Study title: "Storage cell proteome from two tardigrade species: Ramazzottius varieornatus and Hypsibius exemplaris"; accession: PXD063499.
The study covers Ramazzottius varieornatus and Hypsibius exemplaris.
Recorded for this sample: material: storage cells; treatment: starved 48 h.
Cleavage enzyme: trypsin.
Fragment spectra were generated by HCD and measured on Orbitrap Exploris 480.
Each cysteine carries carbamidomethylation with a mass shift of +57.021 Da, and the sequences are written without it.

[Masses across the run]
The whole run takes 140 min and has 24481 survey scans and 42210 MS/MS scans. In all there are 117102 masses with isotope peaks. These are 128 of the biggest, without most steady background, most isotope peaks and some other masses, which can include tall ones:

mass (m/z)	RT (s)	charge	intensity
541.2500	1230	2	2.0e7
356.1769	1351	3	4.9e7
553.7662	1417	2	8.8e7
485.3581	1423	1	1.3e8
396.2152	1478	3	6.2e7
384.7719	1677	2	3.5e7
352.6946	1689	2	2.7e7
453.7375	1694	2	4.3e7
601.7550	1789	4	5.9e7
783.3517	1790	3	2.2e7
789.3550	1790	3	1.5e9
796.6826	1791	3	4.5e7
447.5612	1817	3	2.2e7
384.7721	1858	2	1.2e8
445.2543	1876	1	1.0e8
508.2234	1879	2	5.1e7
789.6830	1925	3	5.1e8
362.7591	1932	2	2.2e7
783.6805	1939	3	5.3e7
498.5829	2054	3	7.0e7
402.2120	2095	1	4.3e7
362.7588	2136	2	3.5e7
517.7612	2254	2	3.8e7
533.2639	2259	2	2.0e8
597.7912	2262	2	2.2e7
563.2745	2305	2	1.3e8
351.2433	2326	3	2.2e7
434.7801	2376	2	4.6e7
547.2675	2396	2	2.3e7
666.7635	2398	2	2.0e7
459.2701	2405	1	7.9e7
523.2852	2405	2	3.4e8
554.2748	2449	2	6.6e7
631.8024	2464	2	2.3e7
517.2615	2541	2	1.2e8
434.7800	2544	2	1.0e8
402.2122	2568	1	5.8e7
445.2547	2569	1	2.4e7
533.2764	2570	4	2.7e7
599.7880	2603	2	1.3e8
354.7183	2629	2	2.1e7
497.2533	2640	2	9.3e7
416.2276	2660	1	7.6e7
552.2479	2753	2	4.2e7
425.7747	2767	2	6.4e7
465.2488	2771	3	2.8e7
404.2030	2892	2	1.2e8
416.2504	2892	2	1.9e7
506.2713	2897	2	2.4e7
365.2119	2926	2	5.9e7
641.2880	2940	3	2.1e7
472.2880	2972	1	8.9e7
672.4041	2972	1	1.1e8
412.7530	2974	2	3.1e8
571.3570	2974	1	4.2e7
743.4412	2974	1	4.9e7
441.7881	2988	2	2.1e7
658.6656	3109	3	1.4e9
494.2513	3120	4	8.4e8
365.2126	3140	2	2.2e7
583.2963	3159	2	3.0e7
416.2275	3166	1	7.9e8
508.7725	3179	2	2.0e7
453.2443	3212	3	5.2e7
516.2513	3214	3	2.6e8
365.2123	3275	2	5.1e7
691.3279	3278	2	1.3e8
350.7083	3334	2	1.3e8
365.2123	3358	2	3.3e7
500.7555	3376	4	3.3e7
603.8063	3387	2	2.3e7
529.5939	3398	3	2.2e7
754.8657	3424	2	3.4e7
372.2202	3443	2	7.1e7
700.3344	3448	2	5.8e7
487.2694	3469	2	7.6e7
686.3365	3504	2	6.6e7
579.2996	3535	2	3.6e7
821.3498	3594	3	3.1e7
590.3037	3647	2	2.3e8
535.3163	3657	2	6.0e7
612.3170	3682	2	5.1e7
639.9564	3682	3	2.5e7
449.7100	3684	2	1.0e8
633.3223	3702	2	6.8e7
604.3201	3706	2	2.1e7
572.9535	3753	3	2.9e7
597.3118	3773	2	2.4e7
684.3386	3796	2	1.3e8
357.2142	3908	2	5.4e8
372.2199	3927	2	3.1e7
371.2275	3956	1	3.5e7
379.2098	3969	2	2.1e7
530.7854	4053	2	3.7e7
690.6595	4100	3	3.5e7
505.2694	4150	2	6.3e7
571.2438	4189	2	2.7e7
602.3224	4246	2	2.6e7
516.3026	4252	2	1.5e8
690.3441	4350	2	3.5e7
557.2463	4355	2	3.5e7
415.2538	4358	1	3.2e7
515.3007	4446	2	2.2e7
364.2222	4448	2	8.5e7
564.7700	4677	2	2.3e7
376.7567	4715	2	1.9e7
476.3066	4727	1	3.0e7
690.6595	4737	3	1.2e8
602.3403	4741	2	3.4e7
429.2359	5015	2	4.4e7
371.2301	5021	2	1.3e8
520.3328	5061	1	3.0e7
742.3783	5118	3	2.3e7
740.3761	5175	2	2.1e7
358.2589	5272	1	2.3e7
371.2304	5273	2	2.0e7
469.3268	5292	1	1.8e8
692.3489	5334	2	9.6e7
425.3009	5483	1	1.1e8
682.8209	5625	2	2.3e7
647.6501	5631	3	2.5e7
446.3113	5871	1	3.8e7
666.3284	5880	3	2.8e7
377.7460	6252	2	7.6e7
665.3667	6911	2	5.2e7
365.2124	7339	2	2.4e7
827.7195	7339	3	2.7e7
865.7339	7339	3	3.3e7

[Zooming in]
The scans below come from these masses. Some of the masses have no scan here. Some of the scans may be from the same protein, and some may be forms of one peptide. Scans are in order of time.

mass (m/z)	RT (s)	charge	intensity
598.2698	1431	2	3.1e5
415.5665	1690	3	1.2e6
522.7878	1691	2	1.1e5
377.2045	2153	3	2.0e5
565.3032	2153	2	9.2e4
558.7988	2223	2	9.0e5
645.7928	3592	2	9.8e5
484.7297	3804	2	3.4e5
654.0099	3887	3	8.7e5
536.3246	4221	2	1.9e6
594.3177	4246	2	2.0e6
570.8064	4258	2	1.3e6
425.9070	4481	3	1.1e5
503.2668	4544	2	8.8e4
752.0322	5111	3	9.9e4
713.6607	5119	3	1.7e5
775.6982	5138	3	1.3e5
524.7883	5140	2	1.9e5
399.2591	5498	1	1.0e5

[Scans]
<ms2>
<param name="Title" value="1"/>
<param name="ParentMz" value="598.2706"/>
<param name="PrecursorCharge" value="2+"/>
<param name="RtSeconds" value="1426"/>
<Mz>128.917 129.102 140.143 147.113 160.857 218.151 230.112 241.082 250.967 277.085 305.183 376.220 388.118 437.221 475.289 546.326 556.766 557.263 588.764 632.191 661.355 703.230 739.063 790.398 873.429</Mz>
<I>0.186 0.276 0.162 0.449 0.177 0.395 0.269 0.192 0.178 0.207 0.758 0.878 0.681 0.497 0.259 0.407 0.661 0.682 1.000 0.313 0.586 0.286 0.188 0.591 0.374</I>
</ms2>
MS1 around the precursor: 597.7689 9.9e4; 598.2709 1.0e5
Call: QEM(+15.99)EDAVASAK selected as M+1, probability 0.99
Matched peaks:
parent-H2O++	588.764
y4+	376.220
y3+	305.183
b3-NH3+	388.118
y8+	790.398
y7+	661.355
y1+	147.113
y6+	546.326
y2+	218.151
y9-CH4SO+	873.429
b5-NH3+	632.191
b6-NH3+	703.230
y1-H2O+	129.102
a2+	230.112
y5+	475.289
internal EM(+15.99)	277.085
b2-NH3+	241.082

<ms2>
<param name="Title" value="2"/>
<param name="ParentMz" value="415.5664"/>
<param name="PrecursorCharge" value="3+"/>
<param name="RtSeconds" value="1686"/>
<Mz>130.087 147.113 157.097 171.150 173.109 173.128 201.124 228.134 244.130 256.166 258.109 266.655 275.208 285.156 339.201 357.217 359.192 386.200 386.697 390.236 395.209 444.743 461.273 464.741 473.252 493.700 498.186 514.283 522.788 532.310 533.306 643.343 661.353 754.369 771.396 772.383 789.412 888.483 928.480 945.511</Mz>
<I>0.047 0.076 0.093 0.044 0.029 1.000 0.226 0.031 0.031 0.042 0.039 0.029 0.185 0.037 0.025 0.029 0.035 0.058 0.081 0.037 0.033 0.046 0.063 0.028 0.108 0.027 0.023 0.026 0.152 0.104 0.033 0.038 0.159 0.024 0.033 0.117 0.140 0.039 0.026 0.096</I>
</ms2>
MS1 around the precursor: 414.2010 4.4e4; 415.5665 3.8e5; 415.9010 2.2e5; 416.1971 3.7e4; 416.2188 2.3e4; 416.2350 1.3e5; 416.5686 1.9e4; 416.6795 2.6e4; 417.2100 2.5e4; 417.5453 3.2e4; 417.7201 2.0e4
Call: TVVGVQEAADKK, probability 0.99
Matched peaks:
a2+	173.128
b2+	201.124
y2+	275.208
y6+	661.353
y10++	522.788
y7+	789.412
y7-NH3+	772.383
y9++	473.252
y5+	532.310
internal VG	157.097
y7-NH3++	386.697
y1+	147.113
y4+	461.273
y7-H2O++	386.200
y1-NH3+	130.087
y8++	444.743
internal VVG	256.166
y8+	888.483
internal QE	258.109
y6-H2O+	643.343
y3+	390.236
internal GVQ	285.156
y7++	395.209
y7-H2O+	771.396
internal VQ	228.134
internal DK	244.130
y5++	266.655
b4+	357.217
y9-NH3++	464.741
y9-NH3+	928.480
b4-H2O+	339.201

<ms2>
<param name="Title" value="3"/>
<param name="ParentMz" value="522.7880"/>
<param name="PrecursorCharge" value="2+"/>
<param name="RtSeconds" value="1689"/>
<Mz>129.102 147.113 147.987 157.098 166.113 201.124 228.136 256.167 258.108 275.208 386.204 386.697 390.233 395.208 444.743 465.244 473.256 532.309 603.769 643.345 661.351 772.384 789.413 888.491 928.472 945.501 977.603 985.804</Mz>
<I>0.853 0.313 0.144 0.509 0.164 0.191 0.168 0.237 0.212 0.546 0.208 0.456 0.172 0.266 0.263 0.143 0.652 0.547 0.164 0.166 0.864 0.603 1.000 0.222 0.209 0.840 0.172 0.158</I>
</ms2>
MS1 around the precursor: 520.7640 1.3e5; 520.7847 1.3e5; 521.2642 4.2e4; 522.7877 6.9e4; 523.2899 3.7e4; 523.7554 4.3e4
Relative to scan 2, this peptide measures about 200.12 Da lighter. The two peak together, so the shorter may have broken off the longer in the ion source. Shared peaks include that scan's y3+, y5+, y6+, y7+, y7++, y8+, y8++ and y9++. Moved by the same mass: that scan's b4+ to 157.098 (b2+ here).
Call: VGVQEAADKK, probability 0.99
Matched peaks:
y7+	789.413
y6+	661.351
a2+	129.102
y9+	945.501
y9++	473.256
y7-NH3+	772.384
y5+	532.309
y2+	275.208
b2+	157.098
y7-NH3++	386.697
y1+	147.113
y7++	395.208
y8++	444.743
b3+	256.167
y8+	888.491
internal QE	258.108
y9-NH3+	928.472
y7-H2O++	386.204
y3+	390.233
internal VQ	228.136
y6-H2O+	643.345

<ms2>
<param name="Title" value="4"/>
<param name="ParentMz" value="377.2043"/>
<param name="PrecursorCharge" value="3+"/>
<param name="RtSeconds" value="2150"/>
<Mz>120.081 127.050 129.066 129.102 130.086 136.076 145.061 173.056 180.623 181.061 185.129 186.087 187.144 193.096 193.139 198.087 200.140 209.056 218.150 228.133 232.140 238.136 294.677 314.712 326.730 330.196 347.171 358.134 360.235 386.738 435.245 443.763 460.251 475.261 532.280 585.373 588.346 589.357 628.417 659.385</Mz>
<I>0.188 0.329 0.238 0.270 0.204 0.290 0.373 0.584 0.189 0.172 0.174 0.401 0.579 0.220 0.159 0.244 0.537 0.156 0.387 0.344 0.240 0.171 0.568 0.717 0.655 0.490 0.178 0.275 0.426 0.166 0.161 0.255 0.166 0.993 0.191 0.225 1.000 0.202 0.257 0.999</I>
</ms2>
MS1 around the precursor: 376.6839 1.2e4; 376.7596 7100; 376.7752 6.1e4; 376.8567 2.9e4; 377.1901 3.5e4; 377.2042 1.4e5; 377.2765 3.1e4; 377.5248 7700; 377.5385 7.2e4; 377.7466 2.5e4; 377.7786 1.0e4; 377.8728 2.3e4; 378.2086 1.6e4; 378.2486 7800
Call: DGANLALDGRK, probability 0.99
Matched peaks:
y5+	588.346
y6+	659.385
y4+	475.261
b2+	173.056
y5++	294.677
internal NL-CO	200.140
y6++	330.196
y3+	360.235
internal AN	186.087
a2+	145.061
internal NL	228.133
b4+	358.134
y1-H2O+	129.102
y8++	443.763
internal GA	129.066
y1-NH3+	130.086
y3++	180.623
internal LA	185.129
y4++	238.136
y7++	386.738
y8-NH3++	435.245

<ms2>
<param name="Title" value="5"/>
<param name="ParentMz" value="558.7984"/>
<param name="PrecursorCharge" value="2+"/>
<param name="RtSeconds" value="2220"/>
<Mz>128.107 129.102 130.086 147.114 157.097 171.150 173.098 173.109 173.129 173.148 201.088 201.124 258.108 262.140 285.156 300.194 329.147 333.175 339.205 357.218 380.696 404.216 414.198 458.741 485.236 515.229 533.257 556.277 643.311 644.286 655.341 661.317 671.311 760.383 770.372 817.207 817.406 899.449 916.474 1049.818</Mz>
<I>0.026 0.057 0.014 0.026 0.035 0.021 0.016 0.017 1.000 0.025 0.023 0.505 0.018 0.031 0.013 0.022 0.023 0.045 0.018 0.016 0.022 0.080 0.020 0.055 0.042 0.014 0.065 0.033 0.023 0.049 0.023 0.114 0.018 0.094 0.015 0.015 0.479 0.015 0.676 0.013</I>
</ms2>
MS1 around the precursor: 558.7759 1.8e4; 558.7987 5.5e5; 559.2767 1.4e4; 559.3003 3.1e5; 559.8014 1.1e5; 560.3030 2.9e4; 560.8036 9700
Relative to scan 2, this peptide measures about 128.10 Da lighter. Shared peaks include scan 2's b2+, b4+ and y1+. Moved by the same mass: scan 2's y3+ to 262.140 (y2+ here), y4+ to 333.175 (y3+ here), y5+ to 404.216 (y4+ here), y6+ to 533.257 (y5+ here), y7+ to 661.317 (y6+ here).
Call: TVVGVQEAADK, probability 0.99
Matched peaks:
a2+	173.129
y9+	916.474
b2+	201.124
y8+	817.406
y6+	661.317
y7+	760.383
y4+	404.216
y5+	533.257
y1-H2O+	129.102
y9++	458.741
y6-NH3+	644.286
y3+	333.175
internal VG	157.097
y2+	262.140
y1+	147.114
internal QEA	329.147
y6-H2O+	643.311
internal EA	201.088
b3+	300.194
y7++	380.696
internal GVQE	414.198
b4-H2O+	339.205
internal QE	258.108
b4+	357.218
y9-NH3+	899.449
y1-NH3+	130.086
internal GVQ	285.156

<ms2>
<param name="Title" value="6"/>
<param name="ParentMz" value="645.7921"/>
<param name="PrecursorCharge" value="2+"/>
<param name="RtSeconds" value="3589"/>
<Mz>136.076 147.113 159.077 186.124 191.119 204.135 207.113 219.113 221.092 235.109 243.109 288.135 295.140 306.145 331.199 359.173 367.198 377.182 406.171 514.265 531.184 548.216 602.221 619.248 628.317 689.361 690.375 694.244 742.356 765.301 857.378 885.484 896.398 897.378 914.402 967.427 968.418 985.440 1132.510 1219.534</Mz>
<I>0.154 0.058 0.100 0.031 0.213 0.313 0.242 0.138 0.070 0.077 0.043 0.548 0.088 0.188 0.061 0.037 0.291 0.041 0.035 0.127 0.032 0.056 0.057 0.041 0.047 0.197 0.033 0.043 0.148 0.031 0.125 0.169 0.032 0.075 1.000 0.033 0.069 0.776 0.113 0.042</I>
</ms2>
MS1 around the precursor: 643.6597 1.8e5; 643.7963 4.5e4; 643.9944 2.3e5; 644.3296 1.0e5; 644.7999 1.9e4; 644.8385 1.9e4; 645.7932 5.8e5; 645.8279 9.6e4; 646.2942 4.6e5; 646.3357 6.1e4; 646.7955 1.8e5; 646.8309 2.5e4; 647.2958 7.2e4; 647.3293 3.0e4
Call: ASFAGDNNFYGK, probability 0.99
Matched peaks:
y8+	914.402
y9+	985.440
b3-H2O+	288.135
y2+	204.135
y3+	367.198
internal SF-CO	207.113
internal FA-CO	191.119
b3+	306.145
Y immonium	136.076
y6+	742.356
internal FA	219.113
y4+	514.265
y7+	857.378
y10+	1132.510
b2+	159.077
internal SF	235.109
y8-NH3+	897.378
internal YG	221.092
y9-NH3+	968.418
y1+	147.113
y5+	628.317
y11+	1219.534
b4+	377.182
b4-H2O+	359.173
y9-H2O+	967.427
y8-H2O+	896.398
y2-H2O+	186.124

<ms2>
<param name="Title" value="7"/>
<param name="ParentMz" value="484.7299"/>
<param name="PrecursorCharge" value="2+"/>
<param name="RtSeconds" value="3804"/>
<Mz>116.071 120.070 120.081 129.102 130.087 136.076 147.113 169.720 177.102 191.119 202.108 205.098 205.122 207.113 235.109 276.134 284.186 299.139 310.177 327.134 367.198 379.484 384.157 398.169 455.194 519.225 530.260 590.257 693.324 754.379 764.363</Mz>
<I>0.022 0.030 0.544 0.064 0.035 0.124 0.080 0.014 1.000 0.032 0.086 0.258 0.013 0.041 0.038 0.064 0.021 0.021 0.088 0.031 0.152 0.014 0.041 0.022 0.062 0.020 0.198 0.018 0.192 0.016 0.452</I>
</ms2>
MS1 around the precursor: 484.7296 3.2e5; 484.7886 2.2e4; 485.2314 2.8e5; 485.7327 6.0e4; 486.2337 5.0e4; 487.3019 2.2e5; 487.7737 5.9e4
Call: GFAYYGYK, probability 0.99
Matched peaks:
a2+	177.102
F immonium	120.081
y6+	764.363
b2+	205.098
y4+	530.260
y5+	693.324
y3+	367.198
Y immonium	136.076
y2+	310.177
y1+	147.113
y1-H2O+	129.102
b3+	276.134
internal AYYG	455.194
internal AY-CO	207.113
internal YYG	384.157
internal AY	235.109
y1-NH3+	130.087
internal YY	327.134
internal AYY	398.169
internal YY-CO	299.139

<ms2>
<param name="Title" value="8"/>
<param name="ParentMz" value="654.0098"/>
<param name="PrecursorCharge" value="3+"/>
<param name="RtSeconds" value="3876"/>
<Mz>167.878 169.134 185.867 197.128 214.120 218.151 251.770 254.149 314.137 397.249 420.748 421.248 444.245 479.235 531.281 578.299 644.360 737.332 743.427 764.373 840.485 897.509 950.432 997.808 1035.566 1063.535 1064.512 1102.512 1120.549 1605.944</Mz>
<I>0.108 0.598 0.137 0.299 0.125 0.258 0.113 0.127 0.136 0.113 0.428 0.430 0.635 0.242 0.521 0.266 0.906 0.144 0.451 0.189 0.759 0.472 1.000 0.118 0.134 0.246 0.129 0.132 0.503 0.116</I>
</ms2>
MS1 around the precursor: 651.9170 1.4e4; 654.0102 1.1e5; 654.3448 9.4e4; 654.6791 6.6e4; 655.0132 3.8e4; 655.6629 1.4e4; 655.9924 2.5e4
Call: VNAGHVADADLGPVISPEAK, probability 0.99
Matched peaks:
b10+	950.432
y6+	644.360
y8+	840.485
y4+	444.245
internal PV-CO	169.134
y5+	531.281
b12+	1120.549
y9+	897.509
y7+	743.427
y8++ iso1	421.248
y8++	420.748
internal PV	197.128
b6+	578.299
y2+	218.151
b11+	1063.535
b5+	479.235
b8+	764.373
internal SPE	314.137
b12-H2O+	1102.512
internal GPV	254.149
b2+	214.120
internal PVIS	397.249

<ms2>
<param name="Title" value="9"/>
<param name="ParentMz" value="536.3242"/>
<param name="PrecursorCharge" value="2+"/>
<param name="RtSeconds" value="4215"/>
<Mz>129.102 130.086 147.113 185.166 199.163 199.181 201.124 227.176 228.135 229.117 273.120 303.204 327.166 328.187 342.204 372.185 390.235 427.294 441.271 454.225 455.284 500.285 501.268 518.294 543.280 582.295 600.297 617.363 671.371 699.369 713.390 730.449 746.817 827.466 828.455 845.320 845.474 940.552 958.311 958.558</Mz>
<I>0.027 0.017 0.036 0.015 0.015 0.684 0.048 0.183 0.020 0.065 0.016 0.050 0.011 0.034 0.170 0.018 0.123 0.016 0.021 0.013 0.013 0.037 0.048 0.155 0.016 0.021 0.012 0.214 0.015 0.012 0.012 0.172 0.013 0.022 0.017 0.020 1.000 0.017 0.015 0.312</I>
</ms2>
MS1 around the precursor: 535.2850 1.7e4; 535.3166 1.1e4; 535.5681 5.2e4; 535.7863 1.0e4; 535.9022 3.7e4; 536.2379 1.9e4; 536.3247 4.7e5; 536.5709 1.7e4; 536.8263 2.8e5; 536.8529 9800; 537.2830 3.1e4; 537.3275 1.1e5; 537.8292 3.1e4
Call: ILDLVQSGVK, probability 0.99
Matched peaks:
y8+	845.474
a2+	199.181
y9+	958.558
y6+	617.363
b2+	227.176
y7+	730.449
b3+	342.204
y5+	518.294
y4+	390.235
internal LD	229.117
y3+	303.204
y5-NH3+	501.268
internal LD-CO	201.124
y5-H2O+	500.285
y1+	147.113
internal DLV	328.187
y1-H2O+	129.102
y8-H2O+	827.466
internal LDLV	441.271
internal VQ	228.135
y9-H2O+	940.552
y8-NH3+	828.455
y1-NH3+	130.086
a4+	427.294
internal QSG	273.120
b4+	455.284

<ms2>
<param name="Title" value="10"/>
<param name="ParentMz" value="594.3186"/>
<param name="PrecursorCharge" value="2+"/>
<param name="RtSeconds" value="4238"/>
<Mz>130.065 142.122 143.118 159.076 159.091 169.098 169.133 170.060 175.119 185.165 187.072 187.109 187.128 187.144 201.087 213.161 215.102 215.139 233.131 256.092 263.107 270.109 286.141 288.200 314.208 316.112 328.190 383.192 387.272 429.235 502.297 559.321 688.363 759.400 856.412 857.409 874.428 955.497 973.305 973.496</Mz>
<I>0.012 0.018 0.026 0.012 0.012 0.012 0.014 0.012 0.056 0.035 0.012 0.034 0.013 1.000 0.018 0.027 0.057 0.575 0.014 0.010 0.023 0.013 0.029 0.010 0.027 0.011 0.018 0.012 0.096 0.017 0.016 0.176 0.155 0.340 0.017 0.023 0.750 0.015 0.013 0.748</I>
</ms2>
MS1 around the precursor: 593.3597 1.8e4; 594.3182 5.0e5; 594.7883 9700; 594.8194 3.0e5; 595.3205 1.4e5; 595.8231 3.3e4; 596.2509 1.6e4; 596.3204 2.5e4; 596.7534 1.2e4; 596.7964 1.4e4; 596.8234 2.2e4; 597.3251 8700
Call: TLVDAEGDVLR, probability 0.99
Matched peaks:
a2+	187.144
y8+	874.428
y9+	973.496
b2+	215.139
y7+	759.400
y5+	559.321
y6+	688.363
y3+	387.272
internal VD	215.102
y1+	175.119
internal LV-CO	185.165
internal VD-CO	187.109
internal VDA	286.141
internal LV	213.161
b3+	314.208
y8-NH3+	857.409
internal AE	201.087
internal LVD	328.190
y8-H2O+	856.412
b4+	429.235
y4+	502.297
internal DA-CO	159.076
internal DA	187.072
internal DAE	316.112
y2+	288.200

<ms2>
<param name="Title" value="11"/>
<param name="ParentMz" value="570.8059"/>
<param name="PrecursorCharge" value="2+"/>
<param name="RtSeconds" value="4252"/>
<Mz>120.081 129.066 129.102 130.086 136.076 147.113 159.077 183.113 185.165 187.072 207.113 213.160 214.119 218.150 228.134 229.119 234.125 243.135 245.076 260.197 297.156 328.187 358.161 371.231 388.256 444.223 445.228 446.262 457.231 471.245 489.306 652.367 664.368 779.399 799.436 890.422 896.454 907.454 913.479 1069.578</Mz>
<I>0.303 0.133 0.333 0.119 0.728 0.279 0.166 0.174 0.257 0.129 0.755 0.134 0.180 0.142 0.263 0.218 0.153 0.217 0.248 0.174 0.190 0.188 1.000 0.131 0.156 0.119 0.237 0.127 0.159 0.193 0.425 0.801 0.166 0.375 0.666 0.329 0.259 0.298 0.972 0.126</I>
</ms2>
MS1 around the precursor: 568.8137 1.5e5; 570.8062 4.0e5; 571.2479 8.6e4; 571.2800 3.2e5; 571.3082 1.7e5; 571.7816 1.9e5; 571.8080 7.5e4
Call: AGVNFYTQLK, probability 0.99
Matched peaks:
y7+	913.479
y5+	652.367
Y immonium	136.076
y6+	799.436
y4+	489.306
y1-H2O+	129.102
F immonium	120.081
y1+	147.113
b3+	228.134
y7-NH3+	896.454
internal VN	214.119
y2+	260.197
y3+	388.256
b2+	129.066
y3-NH3+	371.231
y9+	1069.578
y1-NH3+	130.086

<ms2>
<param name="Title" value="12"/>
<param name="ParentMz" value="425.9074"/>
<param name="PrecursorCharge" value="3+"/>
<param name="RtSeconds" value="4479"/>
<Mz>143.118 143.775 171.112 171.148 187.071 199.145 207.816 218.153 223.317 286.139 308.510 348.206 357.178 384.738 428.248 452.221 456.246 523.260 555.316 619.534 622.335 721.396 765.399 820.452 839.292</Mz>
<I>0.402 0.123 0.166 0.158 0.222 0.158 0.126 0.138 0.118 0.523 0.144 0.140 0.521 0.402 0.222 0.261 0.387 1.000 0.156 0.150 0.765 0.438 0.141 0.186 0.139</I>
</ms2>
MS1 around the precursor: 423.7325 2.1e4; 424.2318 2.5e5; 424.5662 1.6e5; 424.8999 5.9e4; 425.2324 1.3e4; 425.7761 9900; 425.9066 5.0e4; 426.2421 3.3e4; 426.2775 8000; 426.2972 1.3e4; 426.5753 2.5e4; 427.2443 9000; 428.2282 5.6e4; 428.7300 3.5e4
Call: AVDAVVVVANYR, probability 0.99
Matched peaks:
y4+	523.260
y5+	622.335
b3+	286.139
b4+	357.178
y6+	721.396
a2+	143.118
b5+	456.246
y3+	452.221
internal DA	187.071
a5+	428.248
y7+	820.452
b2+	171.112
internal VV	199.145
internal VV-CO	171.148
b6+	555.316

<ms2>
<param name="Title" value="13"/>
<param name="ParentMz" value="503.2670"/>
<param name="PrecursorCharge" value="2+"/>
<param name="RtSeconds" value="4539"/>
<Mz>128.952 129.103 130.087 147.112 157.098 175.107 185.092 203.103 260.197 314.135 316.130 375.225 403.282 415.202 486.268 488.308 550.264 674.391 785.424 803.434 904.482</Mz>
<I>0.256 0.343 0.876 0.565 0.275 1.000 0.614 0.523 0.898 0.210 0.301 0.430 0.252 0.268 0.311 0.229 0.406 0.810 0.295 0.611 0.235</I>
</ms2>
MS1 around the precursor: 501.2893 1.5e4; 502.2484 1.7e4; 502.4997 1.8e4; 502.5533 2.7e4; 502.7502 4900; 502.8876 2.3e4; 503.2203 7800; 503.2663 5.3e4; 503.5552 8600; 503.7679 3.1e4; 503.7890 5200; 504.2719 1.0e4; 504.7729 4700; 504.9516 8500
Call: TTEWIDLK, probability 0.99
Matched peaks:
a2+	175.107
y2+	260.197
y1-NH3+	130.087
y5+	674.391
b2-H2O+	185.092
y6+	803.434
y1+	147.112
b2+	203.103
y3+	375.225
y1-H2O+	129.103
internal EW	316.130
y6-H2O+	785.424
y7+	904.482
y4+	488.308
b3-H2O+	314.135

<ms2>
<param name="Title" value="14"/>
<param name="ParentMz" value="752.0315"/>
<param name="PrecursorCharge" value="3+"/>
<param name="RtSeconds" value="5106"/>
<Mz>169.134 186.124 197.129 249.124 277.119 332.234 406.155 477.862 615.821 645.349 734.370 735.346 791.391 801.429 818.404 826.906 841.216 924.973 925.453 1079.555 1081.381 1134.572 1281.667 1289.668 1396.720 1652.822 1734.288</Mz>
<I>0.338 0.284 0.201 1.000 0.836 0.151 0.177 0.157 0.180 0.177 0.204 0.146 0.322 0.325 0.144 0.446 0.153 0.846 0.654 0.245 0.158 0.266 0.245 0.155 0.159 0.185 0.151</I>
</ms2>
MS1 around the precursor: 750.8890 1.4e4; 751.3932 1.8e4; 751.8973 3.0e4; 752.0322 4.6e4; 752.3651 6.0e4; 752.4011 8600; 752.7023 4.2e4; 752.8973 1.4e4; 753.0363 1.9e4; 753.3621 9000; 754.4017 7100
Call: FEEPVANADFGYLTNADRPK, probability 0.90
Matched peaks:
a2+	249.124
y17++	924.973
b2+	277.119
y15++	826.906
internal PV-CO	169.134
y7+	801.429
y14++	791.391
y11+	1281.667
y13++	734.370
internal PV	197.129
y15+	1652.822
b3+	406.155
y12+	1396.720
y15-NH3++	818.404

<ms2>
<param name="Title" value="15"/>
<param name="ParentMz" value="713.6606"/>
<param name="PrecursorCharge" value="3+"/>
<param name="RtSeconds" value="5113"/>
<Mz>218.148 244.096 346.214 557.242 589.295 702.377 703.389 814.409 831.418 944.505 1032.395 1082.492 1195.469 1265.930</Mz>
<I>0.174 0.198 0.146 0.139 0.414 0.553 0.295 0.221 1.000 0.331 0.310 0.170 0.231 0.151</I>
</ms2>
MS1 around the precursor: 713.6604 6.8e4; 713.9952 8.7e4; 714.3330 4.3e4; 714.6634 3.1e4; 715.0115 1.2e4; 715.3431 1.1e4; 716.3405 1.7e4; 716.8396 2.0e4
Call: ADGPSFGNDGNYLELNEQAK, probability 0.90
Matched peaks:
y7+	831.418
y6+	702.377
y5+	589.295
y8+	944.505
b11+	1032.395
b12+	1195.469
y7-NH3+	814.409
b3+	244.096
y2+	218.148
y3+	346.214
b6-H2O+	557.242

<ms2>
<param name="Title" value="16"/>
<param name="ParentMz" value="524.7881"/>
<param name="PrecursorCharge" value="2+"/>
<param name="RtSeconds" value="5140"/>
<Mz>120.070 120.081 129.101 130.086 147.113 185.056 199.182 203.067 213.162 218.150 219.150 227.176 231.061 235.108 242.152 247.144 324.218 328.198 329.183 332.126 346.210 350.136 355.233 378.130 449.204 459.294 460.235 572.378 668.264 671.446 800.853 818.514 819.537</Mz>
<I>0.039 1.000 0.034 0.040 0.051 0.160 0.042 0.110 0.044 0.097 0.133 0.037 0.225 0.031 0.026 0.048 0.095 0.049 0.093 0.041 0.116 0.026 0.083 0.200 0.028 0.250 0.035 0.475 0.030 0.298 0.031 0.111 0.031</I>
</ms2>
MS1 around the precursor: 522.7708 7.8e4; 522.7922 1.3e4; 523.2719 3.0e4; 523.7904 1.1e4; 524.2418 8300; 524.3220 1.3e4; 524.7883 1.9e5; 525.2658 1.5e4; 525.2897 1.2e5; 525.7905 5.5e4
Call: DDFVLLQAK, probability 0.99
Matched peaks:
F immonium	120.081
y5+	572.378
y6+	671.446
y4+	459.294
b2+	231.061
b3+	378.130
internal FV-CO	219.150
y3+	346.210
y7+	818.514
a2+	203.067
y2+	218.150
y3-NH3+	329.183
internal LLQ	355.233
y1+	147.113
y3-H2O+	328.198
internal FV	247.144
internal VL	213.162
internal LL-CO	199.182
y1-NH3+	130.086
internal LL	227.176
y1-H2O+	129.101
a3+	350.136
internal LQ	242.152

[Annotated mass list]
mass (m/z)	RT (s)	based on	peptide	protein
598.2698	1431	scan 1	QEM(+15.99)EDAVASAK selected as M+1	Probable methylmalonate-semialdehyde/malonate-semialdehyde dehydrogenase [acylating], mitochondrial (A0A9X6NBU1)
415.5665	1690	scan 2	TVVGVQEAADKK	Large ribosomal subunit protein eL28 (A0A9X6NHS2)
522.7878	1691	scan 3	VGVQEAADKK	Large ribosomal subunit protein eL28 (A0A9X6NHS2)
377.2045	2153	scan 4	DGANLALDGRK	Probable methylmalonate-semialdehyde/malonate-semialdehyde dehydrogenase [acylating], mitochondrial (A0A9X6NBU1)
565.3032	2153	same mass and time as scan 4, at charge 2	DGANLALDGRK	Probable methylmalonate-semialdehyde/malonate-semialdehyde dehydrogenase [acylating], mitochondrial (A0A9X6NBU1)
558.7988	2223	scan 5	TVVGVQEAADK	Large ribosomal subunit protein eL28 (A0A9X6NHS2)
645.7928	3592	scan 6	ASFAGDNNFYGK	Probable methylmalonate-semialdehyde/malonate-semialdehyde dehydrogenase [acylating], mitochondrial (A0A9X6NBU1)
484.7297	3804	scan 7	GFAYYGYK	Neuroligin-4, X-linked (A0A1W0WH62)
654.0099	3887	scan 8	VNAGHVADADLGPVISPEAK	Probable methylmalonate-semialdehyde/malonate-semialdehyde dehydrogenase [acylating], mitochondrial (A0A9X6NBU1)
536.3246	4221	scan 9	ILDLVQSGVK	Probable methylmalonate-semialdehyde/malonate-semialdehyde dehydrogenase [acylating], mitochondrial (A0A9X6NBU1)
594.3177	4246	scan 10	TLVDAEGDVLR	Probable methylmalonate-semialdehyde/malonate-semialdehyde dehydrogenase [acylating], mitochondrial (A0A9X6NBU1)
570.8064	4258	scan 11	AGVNFYTQLK	Probable methylmalonate-semialdehyde/malonate-semialdehyde dehydrogenase [acylating], mitochondrial (A0A9X6NBU1)
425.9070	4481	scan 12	AVDAVVVVANYR	Neuroligin-4, X-linked (A0A1W0WH62)
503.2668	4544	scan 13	TTEWIDLK	Probable methylmalonate-semialdehyde/malonate-semialdehyde dehydrogenase [acylating], mitochondrial (A0A9X6NBU1)
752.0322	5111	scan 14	FEEPVANADFGYLTNADRPK	Neuroligin-4, X-linked (A0A1W0WH62)
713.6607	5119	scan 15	ADGPSFGNDGNYLELNEQAK	Neuroligin-4, X-linked (A0A1W0WH62)
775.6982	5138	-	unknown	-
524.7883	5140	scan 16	DDFVLLQAK	Apextrin C-terminal domain-containing protein (A0A1W0W8E9)
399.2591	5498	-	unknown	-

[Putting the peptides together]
- Scans 1, 4, 6, 8, 9, 10, 11 and 13: 8 peptides of Probable methylmalonate-semialdehyde/malonate-semialdehyde dehydrogenase [acylating], mitochondrial (BV898_15047, A0A9X6NBU1). These scans cover residues 46-53, 70-80, 123-133, 338-357, 360-380 and 482-503 of its 527 residues.
- Scans 2, 3 and 5: 3 peptides of Large ribosomal subunit protein eL28 (BV898_18454, A0A9X6NHS2). These scans cover residues 49-60 of its 143 residues.
- Scans 7, 12, 14 and 15: 4 peptides of Neuroligin-4, X-linked (BV898_11261, A0A1W0WH62). These scans cover residues 69-76, 83-102, 175-186 and 519-538 of its 564 residues.